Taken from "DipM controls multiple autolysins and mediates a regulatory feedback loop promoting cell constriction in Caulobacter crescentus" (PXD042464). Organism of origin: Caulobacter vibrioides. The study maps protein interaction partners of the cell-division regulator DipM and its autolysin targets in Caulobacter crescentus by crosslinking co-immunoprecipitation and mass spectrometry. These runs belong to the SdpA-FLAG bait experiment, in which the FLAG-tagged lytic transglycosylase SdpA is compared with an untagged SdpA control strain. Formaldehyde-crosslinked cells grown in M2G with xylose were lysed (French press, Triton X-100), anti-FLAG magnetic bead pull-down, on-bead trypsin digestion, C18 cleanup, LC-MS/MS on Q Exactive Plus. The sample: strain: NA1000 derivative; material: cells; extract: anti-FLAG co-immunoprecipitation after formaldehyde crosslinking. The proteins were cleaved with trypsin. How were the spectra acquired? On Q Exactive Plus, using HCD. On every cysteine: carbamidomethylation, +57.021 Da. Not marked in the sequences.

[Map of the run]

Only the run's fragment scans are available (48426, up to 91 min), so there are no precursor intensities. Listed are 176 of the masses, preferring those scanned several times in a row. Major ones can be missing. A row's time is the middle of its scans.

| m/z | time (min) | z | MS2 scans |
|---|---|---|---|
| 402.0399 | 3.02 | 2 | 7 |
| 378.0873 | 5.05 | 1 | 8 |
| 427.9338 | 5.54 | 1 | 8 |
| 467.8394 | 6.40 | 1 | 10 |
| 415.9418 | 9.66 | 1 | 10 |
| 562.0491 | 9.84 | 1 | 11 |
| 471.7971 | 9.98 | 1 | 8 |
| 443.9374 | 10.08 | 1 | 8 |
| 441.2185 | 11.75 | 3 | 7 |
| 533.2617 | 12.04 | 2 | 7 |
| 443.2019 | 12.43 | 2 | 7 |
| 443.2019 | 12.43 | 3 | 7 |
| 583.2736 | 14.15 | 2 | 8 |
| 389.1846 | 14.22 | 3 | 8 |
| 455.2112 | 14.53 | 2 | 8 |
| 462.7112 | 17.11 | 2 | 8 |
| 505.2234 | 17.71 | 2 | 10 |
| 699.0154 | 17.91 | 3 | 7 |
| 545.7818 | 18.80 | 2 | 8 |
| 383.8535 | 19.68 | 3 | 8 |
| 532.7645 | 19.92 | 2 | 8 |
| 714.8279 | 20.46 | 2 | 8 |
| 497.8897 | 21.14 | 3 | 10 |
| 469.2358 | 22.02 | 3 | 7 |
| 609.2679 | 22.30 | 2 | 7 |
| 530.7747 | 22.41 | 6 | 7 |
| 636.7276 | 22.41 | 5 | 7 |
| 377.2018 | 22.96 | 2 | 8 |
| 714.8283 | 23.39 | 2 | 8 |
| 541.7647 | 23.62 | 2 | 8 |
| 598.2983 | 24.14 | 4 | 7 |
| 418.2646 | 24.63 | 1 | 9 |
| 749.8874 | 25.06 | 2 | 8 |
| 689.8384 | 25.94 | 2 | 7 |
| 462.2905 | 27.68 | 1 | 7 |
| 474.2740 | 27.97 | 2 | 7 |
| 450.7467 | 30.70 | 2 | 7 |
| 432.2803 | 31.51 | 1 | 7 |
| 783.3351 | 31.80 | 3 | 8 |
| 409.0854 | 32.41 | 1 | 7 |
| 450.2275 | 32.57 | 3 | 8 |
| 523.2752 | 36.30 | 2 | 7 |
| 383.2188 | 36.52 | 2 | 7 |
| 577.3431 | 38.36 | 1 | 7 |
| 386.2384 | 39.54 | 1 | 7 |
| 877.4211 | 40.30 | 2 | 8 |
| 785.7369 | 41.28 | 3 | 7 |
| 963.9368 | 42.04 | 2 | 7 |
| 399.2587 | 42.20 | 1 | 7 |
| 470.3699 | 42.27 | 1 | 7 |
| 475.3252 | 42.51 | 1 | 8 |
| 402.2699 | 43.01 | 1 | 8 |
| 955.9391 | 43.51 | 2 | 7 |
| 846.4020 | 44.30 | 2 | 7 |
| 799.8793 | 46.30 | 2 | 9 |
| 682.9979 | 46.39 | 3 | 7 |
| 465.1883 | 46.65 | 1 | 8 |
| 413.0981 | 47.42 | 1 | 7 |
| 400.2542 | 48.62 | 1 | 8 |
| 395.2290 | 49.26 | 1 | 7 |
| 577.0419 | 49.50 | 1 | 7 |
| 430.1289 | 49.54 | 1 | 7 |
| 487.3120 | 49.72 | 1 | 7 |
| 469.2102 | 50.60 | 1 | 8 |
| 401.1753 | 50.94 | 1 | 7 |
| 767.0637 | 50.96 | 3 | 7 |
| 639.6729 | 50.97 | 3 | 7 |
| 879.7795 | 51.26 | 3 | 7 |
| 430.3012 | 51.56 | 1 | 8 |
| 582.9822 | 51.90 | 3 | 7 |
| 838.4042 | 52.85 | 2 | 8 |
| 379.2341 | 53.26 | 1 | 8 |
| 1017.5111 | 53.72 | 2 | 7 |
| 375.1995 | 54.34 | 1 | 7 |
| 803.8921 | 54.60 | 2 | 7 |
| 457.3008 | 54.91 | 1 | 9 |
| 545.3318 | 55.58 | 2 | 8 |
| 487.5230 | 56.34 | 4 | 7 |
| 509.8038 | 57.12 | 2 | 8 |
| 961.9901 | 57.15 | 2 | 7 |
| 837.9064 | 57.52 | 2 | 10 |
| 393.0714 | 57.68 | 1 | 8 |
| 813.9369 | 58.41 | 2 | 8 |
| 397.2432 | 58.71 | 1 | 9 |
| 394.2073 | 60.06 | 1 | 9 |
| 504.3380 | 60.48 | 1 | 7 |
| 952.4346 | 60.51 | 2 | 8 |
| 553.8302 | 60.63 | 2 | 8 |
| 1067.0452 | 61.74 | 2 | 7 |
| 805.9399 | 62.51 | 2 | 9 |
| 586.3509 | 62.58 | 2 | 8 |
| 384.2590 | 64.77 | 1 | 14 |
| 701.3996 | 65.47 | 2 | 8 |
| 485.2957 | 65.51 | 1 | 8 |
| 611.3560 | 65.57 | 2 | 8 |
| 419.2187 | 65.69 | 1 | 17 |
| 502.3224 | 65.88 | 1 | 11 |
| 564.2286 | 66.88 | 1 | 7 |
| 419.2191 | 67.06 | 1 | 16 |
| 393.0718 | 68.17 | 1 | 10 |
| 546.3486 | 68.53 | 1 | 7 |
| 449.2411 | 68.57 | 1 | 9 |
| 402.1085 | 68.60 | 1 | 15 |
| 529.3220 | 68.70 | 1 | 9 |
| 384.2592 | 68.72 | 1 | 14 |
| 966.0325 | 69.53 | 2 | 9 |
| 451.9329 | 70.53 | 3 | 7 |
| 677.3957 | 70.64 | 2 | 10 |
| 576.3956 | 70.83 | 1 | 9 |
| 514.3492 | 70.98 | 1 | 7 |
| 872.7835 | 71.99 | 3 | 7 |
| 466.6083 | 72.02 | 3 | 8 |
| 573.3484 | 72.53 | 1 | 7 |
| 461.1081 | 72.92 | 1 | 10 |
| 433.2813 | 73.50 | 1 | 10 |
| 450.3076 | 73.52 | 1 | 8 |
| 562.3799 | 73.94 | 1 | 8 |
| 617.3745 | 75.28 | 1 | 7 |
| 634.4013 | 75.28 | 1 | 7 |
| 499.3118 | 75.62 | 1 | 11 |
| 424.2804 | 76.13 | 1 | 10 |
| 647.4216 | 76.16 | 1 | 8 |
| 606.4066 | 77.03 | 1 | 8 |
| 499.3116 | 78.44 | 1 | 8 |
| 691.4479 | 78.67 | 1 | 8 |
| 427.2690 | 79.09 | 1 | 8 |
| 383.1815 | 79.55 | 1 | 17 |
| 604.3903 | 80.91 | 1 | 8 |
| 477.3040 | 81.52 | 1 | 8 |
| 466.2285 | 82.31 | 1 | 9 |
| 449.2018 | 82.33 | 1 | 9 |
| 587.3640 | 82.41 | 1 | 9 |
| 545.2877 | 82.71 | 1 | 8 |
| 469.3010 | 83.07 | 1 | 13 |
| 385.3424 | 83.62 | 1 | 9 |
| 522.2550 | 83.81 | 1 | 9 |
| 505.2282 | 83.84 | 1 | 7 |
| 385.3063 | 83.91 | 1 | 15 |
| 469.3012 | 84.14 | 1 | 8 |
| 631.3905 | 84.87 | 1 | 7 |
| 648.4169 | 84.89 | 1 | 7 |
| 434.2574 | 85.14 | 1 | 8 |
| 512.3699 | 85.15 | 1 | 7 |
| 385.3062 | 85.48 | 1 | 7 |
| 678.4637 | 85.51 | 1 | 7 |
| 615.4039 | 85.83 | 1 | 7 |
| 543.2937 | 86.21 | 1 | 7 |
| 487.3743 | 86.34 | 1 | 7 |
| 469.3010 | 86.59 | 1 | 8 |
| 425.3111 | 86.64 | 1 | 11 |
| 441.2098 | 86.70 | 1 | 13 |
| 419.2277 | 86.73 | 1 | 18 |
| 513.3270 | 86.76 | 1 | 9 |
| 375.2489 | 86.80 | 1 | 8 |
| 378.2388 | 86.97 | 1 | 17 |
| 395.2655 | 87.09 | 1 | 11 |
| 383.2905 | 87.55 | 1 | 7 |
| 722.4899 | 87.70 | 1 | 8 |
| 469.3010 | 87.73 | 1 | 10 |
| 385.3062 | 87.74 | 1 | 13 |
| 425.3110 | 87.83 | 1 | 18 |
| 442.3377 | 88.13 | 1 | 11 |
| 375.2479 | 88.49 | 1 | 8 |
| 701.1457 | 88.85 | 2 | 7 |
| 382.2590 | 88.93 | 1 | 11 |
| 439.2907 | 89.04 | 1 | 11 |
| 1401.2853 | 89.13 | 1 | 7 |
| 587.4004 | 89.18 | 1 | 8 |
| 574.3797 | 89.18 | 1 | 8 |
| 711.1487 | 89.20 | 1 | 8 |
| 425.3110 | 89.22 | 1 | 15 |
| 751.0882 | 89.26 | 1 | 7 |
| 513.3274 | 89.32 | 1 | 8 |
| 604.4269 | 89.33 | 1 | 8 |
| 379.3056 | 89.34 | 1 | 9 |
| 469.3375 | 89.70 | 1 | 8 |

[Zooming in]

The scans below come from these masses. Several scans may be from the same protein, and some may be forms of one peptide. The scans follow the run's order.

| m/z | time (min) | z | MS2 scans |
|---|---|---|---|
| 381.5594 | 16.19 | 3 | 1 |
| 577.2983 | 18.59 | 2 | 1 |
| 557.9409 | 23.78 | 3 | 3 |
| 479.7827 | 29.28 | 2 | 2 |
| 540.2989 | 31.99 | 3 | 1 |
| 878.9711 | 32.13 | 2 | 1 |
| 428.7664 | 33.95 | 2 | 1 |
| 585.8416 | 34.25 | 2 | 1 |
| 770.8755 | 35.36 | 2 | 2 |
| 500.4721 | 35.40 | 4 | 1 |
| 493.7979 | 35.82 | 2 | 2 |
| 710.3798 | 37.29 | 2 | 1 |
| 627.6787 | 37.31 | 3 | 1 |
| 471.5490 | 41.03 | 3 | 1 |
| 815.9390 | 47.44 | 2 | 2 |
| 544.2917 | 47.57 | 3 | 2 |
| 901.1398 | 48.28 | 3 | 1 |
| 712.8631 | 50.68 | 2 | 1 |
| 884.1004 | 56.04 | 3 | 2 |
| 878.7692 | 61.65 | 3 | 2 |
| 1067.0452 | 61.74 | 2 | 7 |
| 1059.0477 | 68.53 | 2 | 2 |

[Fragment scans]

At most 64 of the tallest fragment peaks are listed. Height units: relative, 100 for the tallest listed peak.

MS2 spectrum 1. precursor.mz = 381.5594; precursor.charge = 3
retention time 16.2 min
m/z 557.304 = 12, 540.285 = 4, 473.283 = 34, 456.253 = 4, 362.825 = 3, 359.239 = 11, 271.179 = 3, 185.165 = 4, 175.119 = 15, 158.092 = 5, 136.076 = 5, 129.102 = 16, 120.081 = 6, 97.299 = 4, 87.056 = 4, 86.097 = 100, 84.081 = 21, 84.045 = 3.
Explained peaks: y1 = 175.119, y3 = 359.239, y4 = 473.283, b6 = 557.304, y1-NH3 = 158.092, y2-NH3 = 271.179, y4-NH3 = 456.253, b6-NH3 = 540.285, Imm-Q-NH3 = 84.045, Imm-K-NH3 = 84.081, Imm-L/I = 86.097, Imm-N = 87.056
Best hit: KTQGAAINALR, probable

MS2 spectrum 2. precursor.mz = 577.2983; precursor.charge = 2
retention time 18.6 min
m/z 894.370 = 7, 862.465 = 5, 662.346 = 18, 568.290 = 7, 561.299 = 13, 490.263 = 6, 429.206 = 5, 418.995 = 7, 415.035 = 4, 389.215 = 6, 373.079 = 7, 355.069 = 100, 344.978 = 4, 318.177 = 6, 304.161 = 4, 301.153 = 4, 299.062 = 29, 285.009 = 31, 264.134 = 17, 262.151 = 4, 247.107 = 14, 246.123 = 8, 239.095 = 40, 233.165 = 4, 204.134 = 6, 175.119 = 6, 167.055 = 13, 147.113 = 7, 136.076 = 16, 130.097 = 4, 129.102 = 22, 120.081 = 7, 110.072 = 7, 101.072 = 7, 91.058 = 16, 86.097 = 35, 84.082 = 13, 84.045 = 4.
Explained peaks: y1 = 147.113, y2 = 204.134, y3 = 318.177, y4 = 389.215, y5 = 490.263, y6 = 561.299, y7 = 662.346, y9 = 862.465, y1-H2O = 129.102, y3-NH3 = 301.153, a1 = 101.072, a2 = 264.134, precursor-H2O²⁺ = 568.290, Imm-Q-NH3 = 84.045, Imm-K-NH3 = 84.082, Imm-L/I = 86.097, Imm-Y = 136.076
Best hit: QYSLTATANGK, secure

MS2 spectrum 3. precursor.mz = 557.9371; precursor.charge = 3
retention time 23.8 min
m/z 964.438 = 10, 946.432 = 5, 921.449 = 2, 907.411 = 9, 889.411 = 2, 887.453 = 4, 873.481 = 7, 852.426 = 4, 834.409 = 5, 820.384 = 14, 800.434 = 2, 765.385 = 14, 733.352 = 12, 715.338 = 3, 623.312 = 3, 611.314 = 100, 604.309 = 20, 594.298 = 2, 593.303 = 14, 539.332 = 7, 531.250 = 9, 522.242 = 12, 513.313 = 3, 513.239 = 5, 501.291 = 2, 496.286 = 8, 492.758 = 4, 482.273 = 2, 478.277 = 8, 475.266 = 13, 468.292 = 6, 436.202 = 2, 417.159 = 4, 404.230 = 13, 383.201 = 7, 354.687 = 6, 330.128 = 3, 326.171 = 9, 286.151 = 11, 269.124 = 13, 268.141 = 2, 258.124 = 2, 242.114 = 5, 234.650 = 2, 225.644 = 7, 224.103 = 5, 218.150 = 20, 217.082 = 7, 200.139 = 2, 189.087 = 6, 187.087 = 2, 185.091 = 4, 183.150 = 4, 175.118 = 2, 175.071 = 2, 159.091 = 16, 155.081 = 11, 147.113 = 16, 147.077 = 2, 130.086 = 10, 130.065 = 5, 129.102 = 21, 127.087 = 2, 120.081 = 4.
Explained peaks: y1 = 147.113, y2 = 218.150, y3 = 404.230, y4 = 475.266, y5 = 604.309, y6 = 733.352, y7 = 820.384, y8 = 907.411, y9 = 964.438, y10²⁺ = 531.250, b2 = 286.151, b3 = 383.201, b4 = 496.286, b5 = 611.314, b6²⁺ = 354.687, b7 = 765.385, b8 = 852.426, y1-H2O = 129.102, y1-NH3 = 130.086, y2-H2O = 200.139, y6-H2O = 715.338, y8-H2O = 889.411, y9-H2O = 946.432, y10-H2O²⁺ = 522.242, b2-H2O = 268.141, b2-NH3 = 269.124, b4-H2O = 478.277, b5-H2O = 593.303, b8-H2O = 834.409, b9-H2O = 921.449, a4 = 468.292, int PG-CO = 127.087, int SS-CO = 147.077, int PG = 155.081, int SS = 175.071, int SE-CO = 189.087, int SE = 217.082, int PGS-H2O = 224.103, int PGS = 242.114, int AW = 258.124, int PID = 326.171, int EEA = 330.128, int SEEA = 417.159, int RPID = 482.273, Imm-W = 159.091
Best hit: ERPIDPGSSEEAWAK, secure

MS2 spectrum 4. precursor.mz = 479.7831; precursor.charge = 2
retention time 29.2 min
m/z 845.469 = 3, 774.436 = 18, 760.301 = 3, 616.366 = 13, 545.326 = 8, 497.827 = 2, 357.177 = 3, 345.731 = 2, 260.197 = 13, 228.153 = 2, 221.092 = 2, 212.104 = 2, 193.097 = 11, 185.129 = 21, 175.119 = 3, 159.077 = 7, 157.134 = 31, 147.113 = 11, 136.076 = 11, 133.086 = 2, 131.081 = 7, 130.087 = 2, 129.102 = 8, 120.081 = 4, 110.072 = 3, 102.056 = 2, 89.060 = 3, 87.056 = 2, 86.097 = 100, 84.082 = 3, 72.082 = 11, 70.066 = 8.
Explained peaks: y1 = 147.113, y2 = 260.197, y5 = 545.326, y6 = 616.366, y8 = 774.436, y9 = 845.469, b2 = 185.129, y1-H2O = 129.102, y1-NH3 = 130.087, a2 = 157.134, int AS-CO = 131.081, int AS = 159.077, int AGLD = 357.177, Imm-K-NH3 = 84.082, Imm-L/I = 86.097
Best hit: LASAAGLDLK, secure

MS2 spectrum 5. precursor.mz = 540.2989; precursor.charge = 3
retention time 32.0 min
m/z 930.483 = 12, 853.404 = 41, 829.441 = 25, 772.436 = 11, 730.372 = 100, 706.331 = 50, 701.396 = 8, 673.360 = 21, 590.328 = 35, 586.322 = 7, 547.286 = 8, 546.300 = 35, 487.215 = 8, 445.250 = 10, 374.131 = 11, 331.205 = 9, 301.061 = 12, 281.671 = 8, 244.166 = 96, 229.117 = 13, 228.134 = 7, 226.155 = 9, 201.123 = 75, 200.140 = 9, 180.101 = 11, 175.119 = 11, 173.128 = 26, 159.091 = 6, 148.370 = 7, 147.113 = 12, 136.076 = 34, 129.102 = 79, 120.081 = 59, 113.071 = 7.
Explained peaks: y1 = 147.113, y2 = 244.166, y5 = 586.322, y6 = 673.360, y7 = 730.372, y8 = 829.441, y9 = 930.483, b2 = 200.140, b5 = 590.328, y1-H2O = 129.102, y2-H2O = 226.155, b7-H2O = 772.436, int VT-CO = 173.128, int VT = 201.123, int LN = 228.134, int DL = 229.117, int GSND = 374.131, Imm-Y = 136.076
Best hit: AKLNYVTVGSNDLPK, secure

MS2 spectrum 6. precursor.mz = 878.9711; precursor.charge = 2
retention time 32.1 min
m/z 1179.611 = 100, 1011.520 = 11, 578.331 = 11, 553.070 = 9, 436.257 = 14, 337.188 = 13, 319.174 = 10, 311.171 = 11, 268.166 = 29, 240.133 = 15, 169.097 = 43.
Explained peaks: y3 = 319.174, y11 = 1011.520, y13 = 1179.611, b3 = 240.133, b4 = 311.171, b7 = 578.331, int AP = 169.097, int PAV = 268.166, int APAP = 337.188, int PAPAV = 436.257
Best hit: AAPAPAVPAPAAPVAADGSR, probable

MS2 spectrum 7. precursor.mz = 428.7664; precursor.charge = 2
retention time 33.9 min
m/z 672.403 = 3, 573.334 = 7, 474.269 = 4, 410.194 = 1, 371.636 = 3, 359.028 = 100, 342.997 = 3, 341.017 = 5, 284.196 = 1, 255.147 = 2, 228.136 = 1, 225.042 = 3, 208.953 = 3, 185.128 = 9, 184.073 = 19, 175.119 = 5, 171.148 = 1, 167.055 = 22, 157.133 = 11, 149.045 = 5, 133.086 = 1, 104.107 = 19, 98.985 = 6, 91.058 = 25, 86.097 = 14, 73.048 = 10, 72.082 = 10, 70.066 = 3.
Explained peaks: y1 = 175.119, y4 = 474.269, y5 = 573.334, y6 = 672.403, b2 = 185.128, b3 = 284.196, a2 = 157.133, Imm-V = 72.082, Imm-L/I = 86.097
Best hit: ALVVALDR, probable

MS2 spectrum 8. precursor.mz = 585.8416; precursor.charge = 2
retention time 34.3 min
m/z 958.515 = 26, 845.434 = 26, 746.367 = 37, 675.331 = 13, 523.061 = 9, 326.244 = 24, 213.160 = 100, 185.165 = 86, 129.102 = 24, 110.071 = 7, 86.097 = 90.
Explained peaks: y7 = 746.367, y8 = 845.434, y9 = 958.515, b2 = 213.160, b3 = 326.244, a2 = 185.165, Imm-L/I = 86.097
Best hit: LVIVVDPMLAT, uncertain

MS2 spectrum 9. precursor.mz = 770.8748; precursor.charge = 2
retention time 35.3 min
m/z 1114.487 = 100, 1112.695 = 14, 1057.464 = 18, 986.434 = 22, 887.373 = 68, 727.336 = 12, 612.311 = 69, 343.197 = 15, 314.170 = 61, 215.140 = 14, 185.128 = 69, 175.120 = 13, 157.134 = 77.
Explained peaks: y1 = 175.120, y6 = 612.311, y7 = 727.336, y8 = 887.373, y9 = 986.434, y10 = 1057.464, y11 = 1114.487, b2 = 185.128, b3 = 314.170, a2 = 157.134
Best hit: ALELGAVCDGPPGER, secure

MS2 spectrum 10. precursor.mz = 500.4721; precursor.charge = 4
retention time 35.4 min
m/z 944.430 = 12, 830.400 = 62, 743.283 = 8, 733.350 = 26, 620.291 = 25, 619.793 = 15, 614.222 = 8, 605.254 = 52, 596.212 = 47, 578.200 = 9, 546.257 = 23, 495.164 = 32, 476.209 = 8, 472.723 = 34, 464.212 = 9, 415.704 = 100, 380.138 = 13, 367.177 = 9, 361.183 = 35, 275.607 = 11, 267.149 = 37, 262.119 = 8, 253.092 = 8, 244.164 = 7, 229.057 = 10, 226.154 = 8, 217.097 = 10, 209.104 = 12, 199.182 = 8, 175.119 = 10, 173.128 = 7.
Explained peaks: y1 = 175.119, y3 = 361.183, y4 = 476.209, y5 = 605.254, y6 = 733.350, y6²⁺ = 367.177, y7 = 830.400, y7²⁺ = 415.704, y8²⁺ = 472.723, y9²⁺ = 546.257, y10²⁺ = 619.793, b5 = 614.222, y8-NH3²⁺ = 464.212, b3-H2O = 380.138, b4-H2O = 495.164, b5-H2O = 596.212, b6-H2O = 743.283, int PK = 226.154, int HD = 253.092, int FN = 262.119
Best hit: EMHDTFFFNPKEDGER, secure

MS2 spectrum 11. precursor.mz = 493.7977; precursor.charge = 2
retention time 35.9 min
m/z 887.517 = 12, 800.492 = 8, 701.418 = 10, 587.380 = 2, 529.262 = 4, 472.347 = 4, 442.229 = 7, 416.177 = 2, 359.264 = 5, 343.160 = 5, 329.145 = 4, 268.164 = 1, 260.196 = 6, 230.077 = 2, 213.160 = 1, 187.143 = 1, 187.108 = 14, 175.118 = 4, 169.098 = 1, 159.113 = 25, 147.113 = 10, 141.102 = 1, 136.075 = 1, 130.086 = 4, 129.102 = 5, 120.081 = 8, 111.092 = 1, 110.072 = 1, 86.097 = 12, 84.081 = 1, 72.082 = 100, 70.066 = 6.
Explained peaks: y1 = 147.113, y2 = 260.196, y3 = 359.264, y4 = 472.347, y5 = 587.380, y6 = 701.418, y7 = 800.492, y8 = 887.517, b2 = 187.108, y1-H2O = 129.102, y1-NH3 = 130.086, b2-H2O = 169.098, b3-H2O = 268.164, a2 = 159.113, int IV = 213.160, int ND = 230.077, int VND = 329.145, int NDI = 343.160, int SVND = 416.177, int VNDI = 442.229, Imm-V = 72.082, Imm-K-NH3 = 84.081, Imm-L/I = 86.097
Best hit: VSVNDIVIK, secure

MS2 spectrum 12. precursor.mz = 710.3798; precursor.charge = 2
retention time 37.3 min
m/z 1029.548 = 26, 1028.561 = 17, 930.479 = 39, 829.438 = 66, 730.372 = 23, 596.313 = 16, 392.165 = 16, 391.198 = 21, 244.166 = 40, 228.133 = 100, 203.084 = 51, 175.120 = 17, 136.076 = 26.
Relative to scan 5, the neutral mass is about 199.13 Da lighter. Recurring here: scan 5's y2, y7, y8 and y9. Moved by the same mass: that scan's b5 to 391.198 (b3 here).
Explained peaks: y2 = 244.166, y7 = 730.372, y8 = 829.438, y9 = 930.479, y10 = 1029.548, b2 = 228.133, b3 = 391.198, Imm-Y = 136.076
Best hit: LNYVTVGSNDLPK, secure

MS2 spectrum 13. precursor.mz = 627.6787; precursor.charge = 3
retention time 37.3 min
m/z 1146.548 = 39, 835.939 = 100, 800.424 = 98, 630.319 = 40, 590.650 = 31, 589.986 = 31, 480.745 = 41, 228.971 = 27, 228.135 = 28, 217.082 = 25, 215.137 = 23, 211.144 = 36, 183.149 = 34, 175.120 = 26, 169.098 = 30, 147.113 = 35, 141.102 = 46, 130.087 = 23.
Explained peaks: y1 = 147.113, y9²⁺ = 480.745, y11 = 1146.548, y12²⁺ = 630.319, y16²⁺ = 800.424, y17²⁺ = 835.939, y18³⁺ = 589.986, b2 = 211.144, y1-NH3 = 130.087, a2 = 183.149, int PA-CO = 141.102, int PA = 169.098, int GGL = 228.135
Best hit: LPAGGLLIADDRNVGANSK, probable

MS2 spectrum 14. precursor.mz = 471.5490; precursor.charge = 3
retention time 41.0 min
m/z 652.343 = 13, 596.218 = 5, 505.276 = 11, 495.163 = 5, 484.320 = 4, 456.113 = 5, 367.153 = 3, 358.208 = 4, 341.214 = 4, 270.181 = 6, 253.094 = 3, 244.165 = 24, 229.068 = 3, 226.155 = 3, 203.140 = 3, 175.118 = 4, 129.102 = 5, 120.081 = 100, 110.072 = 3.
Explained peaks: y2 = 244.165, y3 = 358.208, y4 = 505.276, y5 = 652.343, y1-H2O = 129.102, y2-H2O = 226.155, b4-H2O = 495.163, b5-H2O = 596.218, int HD = 253.094, Imm-H = 110.072, Imm-F = 120.081
Best hit: EMHDTFFFNPK, probable

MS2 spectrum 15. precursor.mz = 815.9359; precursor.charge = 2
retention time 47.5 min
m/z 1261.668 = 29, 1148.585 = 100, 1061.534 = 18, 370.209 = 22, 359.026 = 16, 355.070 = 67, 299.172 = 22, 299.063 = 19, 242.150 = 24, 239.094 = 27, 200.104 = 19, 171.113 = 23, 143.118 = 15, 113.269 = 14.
Explained peaks: y9 = 1061.534, y10 = 1148.585, y11 = 1261.668, b2 = 171.113, b3 = 242.150, b4 = 370.209, a2 = 143.118, int AQ = 200.104
Best hit: GLAQISAEMKDLAQR, probable

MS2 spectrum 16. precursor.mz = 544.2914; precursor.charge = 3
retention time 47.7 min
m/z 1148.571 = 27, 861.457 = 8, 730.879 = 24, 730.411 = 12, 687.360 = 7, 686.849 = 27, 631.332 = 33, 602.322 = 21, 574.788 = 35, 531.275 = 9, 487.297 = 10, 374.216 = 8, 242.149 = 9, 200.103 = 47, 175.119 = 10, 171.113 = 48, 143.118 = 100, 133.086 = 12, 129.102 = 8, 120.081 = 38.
The same neutral mass as scan 15, at another charge and at about the same time. The peaks in common include that scan's b2, b3 and y10.
Explained peaks: y1 = 175.119, y3 = 374.216, y4 = 487.297, y5 = 602.322, y6 = 730.411, y7 = 861.457, y9²⁺ = 531.275, y10 = 1148.571, y10²⁺ = 574.788, y11²⁺ = 631.332, y13²⁺ = 730.879, b2 = 171.113, b3 = 242.149, y12-NH3²⁺ = 686.849, a2 = 143.118, int AQ = 200.103
Best hit: GLAQISAEMKDLAQR, secure

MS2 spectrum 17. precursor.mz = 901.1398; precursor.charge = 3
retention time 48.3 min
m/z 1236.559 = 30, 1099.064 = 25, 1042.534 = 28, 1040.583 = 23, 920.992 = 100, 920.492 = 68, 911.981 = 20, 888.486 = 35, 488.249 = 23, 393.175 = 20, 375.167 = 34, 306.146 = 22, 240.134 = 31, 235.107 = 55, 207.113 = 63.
Explained peaks: y10 = 1040.583, y18²⁺ = 920.492, b2 = 235.107, b3 = 306.146, b4 = 393.175, y18-CH4SO²⁺ = 888.486, y18-NH3²⁺ = 911.981, b4-H2O = 375.167, b5-H2O = 488.249, a2 = 207.113, y18²⁺ iso1 = 920.992
Best hit: SFASIINEPQGAIM(ox)SVGAGEQRPVVK, uncertain

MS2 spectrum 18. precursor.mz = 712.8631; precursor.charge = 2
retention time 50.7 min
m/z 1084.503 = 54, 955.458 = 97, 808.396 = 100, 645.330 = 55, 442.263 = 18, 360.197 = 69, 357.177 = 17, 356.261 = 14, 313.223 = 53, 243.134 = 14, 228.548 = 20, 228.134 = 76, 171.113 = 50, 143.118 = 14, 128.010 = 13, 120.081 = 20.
Explained peaks: y3 = 360.197, y6 = 645.330, y7 = 808.396, y8 = 955.458, y9 = 1084.503, b2 = 171.113, b3 = 228.134, a2 = 143.118, int LE = 243.134, int GGLE = 357.177, Imm-F = 120.081
Best hit: LGGLEFYGLDGQR, secure

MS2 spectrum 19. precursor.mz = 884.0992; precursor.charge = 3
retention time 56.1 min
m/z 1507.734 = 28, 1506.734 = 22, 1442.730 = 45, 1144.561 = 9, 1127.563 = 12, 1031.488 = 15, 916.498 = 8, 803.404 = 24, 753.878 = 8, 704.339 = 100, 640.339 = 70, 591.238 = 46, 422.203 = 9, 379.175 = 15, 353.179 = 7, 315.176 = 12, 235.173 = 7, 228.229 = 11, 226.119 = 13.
Explained peaks: y3 = 379.175, y6 = 704.339, y7 = 803.404, y8 = 916.498, y14 = 1506.734, y14²⁺ = 753.878, b9 = 1031.488, b10 = 1144.561, y3-CH4SO = 315.176, y6-CH4SO = 640.339, y14-CH4SO = 1442.730, b3-NH3 = 353.179, int PAG = 226.119, int PAGSYD = 591.238, y14 iso1 = 1507.734
Best hit: QIQSLEQM(ox)GIPAGSYDLVPLDGM(ox)R, probable

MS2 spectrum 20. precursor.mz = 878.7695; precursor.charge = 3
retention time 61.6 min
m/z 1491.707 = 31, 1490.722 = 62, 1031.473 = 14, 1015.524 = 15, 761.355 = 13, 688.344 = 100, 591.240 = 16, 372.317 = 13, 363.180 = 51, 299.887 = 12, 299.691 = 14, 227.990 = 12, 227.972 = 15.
Relative to scan 19, the neutral mass is about 15.99 Da lighter. Shared peaks include scan 19's b9. Moved by the same mass: that scan's y3 to 363.180, y6 to 688.344, y14 to 1490.722.
Explained peaks: y3 = 363.180, y6 = 688.344, y9 = 1015.524, y14 = 1490.722, b9 = 1031.473, int PAGSYD = 591.240
Best hit: QIQSLEQM(ox)GIPAGSYDLVPLDGMR, uncertain

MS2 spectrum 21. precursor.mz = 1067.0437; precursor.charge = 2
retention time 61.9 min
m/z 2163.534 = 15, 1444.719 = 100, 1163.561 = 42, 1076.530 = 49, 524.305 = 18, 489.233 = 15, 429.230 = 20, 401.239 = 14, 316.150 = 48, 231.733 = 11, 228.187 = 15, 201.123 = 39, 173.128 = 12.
Explained peaks: y10 = 1076.530, y11 = 1163.561, b2 = 201.123, b3 = 316.150, b4 = 429.230, b5-H2O = 524.305, a2 = 173.128, a4 = 401.239
Best hit: SIDILM(ox)PALSPTMEEGTLAK, probable

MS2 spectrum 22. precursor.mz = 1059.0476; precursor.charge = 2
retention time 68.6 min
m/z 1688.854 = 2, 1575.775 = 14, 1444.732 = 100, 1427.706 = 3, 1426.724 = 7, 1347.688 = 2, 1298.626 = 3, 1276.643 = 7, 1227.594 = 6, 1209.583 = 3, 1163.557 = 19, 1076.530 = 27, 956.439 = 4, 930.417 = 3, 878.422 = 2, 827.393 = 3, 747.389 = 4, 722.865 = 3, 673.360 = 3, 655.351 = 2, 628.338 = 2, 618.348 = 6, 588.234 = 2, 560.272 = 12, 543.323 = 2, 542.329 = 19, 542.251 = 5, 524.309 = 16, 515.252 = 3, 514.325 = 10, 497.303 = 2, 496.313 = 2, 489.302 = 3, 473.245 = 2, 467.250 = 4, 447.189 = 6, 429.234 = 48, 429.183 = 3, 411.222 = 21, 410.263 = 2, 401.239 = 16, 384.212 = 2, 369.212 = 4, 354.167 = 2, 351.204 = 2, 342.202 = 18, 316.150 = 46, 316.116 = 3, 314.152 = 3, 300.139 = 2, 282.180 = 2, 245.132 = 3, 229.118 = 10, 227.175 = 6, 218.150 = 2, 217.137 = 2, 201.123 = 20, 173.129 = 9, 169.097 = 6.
Compared with scan 21, this peptide measures about 15.99 Da lighter. Shared peaks include scan 21's b2, b3, b4, y10 and y11.
Explained peaks: y2 = 218.150, y5 = 489.302, y6 = 618.348, y7 = 747.389, y8 = 878.422, y10 = 1076.530, y11 = 1163.557, y12 = 1276.643, y13 = 1347.688, y14 = 1444.732, y14²⁺ = 722.865, y15 = 1575.775, y16 = 1688.854, b2 = 201.123, b3 = 316.150, b4 = 429.234, b6 = 673.360, y14-H2O = 1426.724, y14-NH3 = 1427.706, b4-H2O = 411.222, b5-H2O = 524.309, b6-H2O = 655.351, a2 = 173.129, a4 = 401.239, int PA = 169.097, int LM-CO = 217.137, int IL = 227.175, int ID = 229.118, int LM = 245.132, int PAL = 282.180, int MPA = 300.139, int EEG = 316.116, int IDI = 342.202, int PALS = 369.212, int DILM = 473.245, int PTMEE = 588.234
Best hit: SIDILMPALSPTMEEGTLAK, secure

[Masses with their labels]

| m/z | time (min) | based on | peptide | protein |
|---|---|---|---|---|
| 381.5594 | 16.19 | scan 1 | KTQGAAINALR | pheS |
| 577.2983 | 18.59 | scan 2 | QYSLTATANGK | Myo-inositol-hexaphosphate 3-phosphohydrolase (A0A0H3C7P7) |
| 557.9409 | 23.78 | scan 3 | ERPIDPGSSEEAWAK | pal |
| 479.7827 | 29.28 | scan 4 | LASAAGLDLK | Acetyltransferase component of pyruvate dehydrogenase complex (A0A0H3C893) |
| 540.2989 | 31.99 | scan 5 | AKLNYVTVGSNDLPK | Glyoxalase family protein (A0A0H3C5B2) |
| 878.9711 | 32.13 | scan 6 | AAPAPAVPAPAAPVAADGSR | Acetyltransferase component of pyruvate dehydrogenase complex (A0A0H3C893) |
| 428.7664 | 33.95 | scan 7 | ALVVALDR | Myo-inositol-hexaphosphate 3-phosphohydrolase (A0A0H3C7P7) |
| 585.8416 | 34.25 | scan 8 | LVIVVDPMLAT (only a guess) | upp, if the peptide is right |
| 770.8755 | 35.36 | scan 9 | ALELGAVCDGPPGER | Glyoxalase family protein (A0A0H3C5B2) |
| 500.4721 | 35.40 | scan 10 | EMHDTFFFNPKEDGER | pheS |
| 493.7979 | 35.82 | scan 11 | VSVNDIVIK | Acetyltransferase component of pyruvate dehydrogenase complex (A0A0H3C893) |
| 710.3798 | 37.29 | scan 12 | LNYVTVGSNDLPK | Glyoxalase family protein (A0A0H3C5B2) |
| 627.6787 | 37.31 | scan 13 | LPAGGLLIADDRNVGANSK | Myo-inositol-hexaphosphate 3-phosphohydrolase (A0A0H3C7P7) |
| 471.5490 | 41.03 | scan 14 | EMHDTFFFNPK | pheS |
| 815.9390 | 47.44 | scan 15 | GLAQISAEMKDLAQR | Acetyltransferase component of pyruvate dehydrogenase complex (A0A0H3C893) |
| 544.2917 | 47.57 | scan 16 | GLAQISAEMKDLAQR | Acetyltransferase component of pyruvate dehydrogenase complex (A0A0H3C893) |
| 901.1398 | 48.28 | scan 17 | SFASIINEPQGAIM(ox)SVGAGEQRPVVK (uncertain) | Acetyltransferase component of pyruvate dehydrogenase complex (A0A0H3C893), if the peptide is right |
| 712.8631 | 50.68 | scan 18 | LGGLEFYGLDGQR | Myo-inositol-hexaphosphate 3-phosphohydrolase (A0A0H3C7P7) |
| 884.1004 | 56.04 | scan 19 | QIQSLEQM(ox)GIPAGSYDLVPLDGM(ox)R | Acetyltransferase component of pyruvate dehydrogenase complex (A0A0H3C893) |
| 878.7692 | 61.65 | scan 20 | QIQSLEQM(ox)GIPAGSYDLVPLDGMR (uncertain) | Acetyltransferase component of pyruvate dehydrogenase complex (A0A0H3C893), if the peptide is right |
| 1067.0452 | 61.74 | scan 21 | SIDILM(ox)PALSPTMEEGTLAK | Acetyltransferase component of pyruvate dehydrogenase complex (A0A0H3C893) |
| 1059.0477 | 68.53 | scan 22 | SIDILMPALSPTMEEGTLAK | Acetyltransferase component of pyruvate dehydrogenase complex (A0A0H3C893) |

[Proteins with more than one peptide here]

- Scans 1, 10 and 14: 3 peptides of Phenylalanine--tRNA ligase alpha subunit (pheS, B8H307). These scans cover residues 54-64 and 153-168 of its 357 residues.
- Scans 2, 7, 13 and 18: 4 peptides of Myo-inositol-hexaphosphate 3-phosphohydrolase (CCNA_01353, A0A0H3C7P7). These scans cover residues 65-77, 98-105, 304-322 and 494-504 of its 675 residues.
- Scans 4, 6, 11, 15, 16, 19, 21 and 22: 6 peptides of Acetyltransferase component of pyruvate dehydrogenase complex (CCNA_01803, A0A0H3C893). These scans cover residues 2-21, 104-123, 133-142, 188-211, 257-265 and 316-330 of its 428 residues. Scans 17 and 20 may belong here too.
- Scans 5, 9 and 12: 3 peptides of Glyoxalase family protein (CCNA_00157, A0A0H3C5B2). These scans cover residues 2-16 and 86-100 of its 123 residues.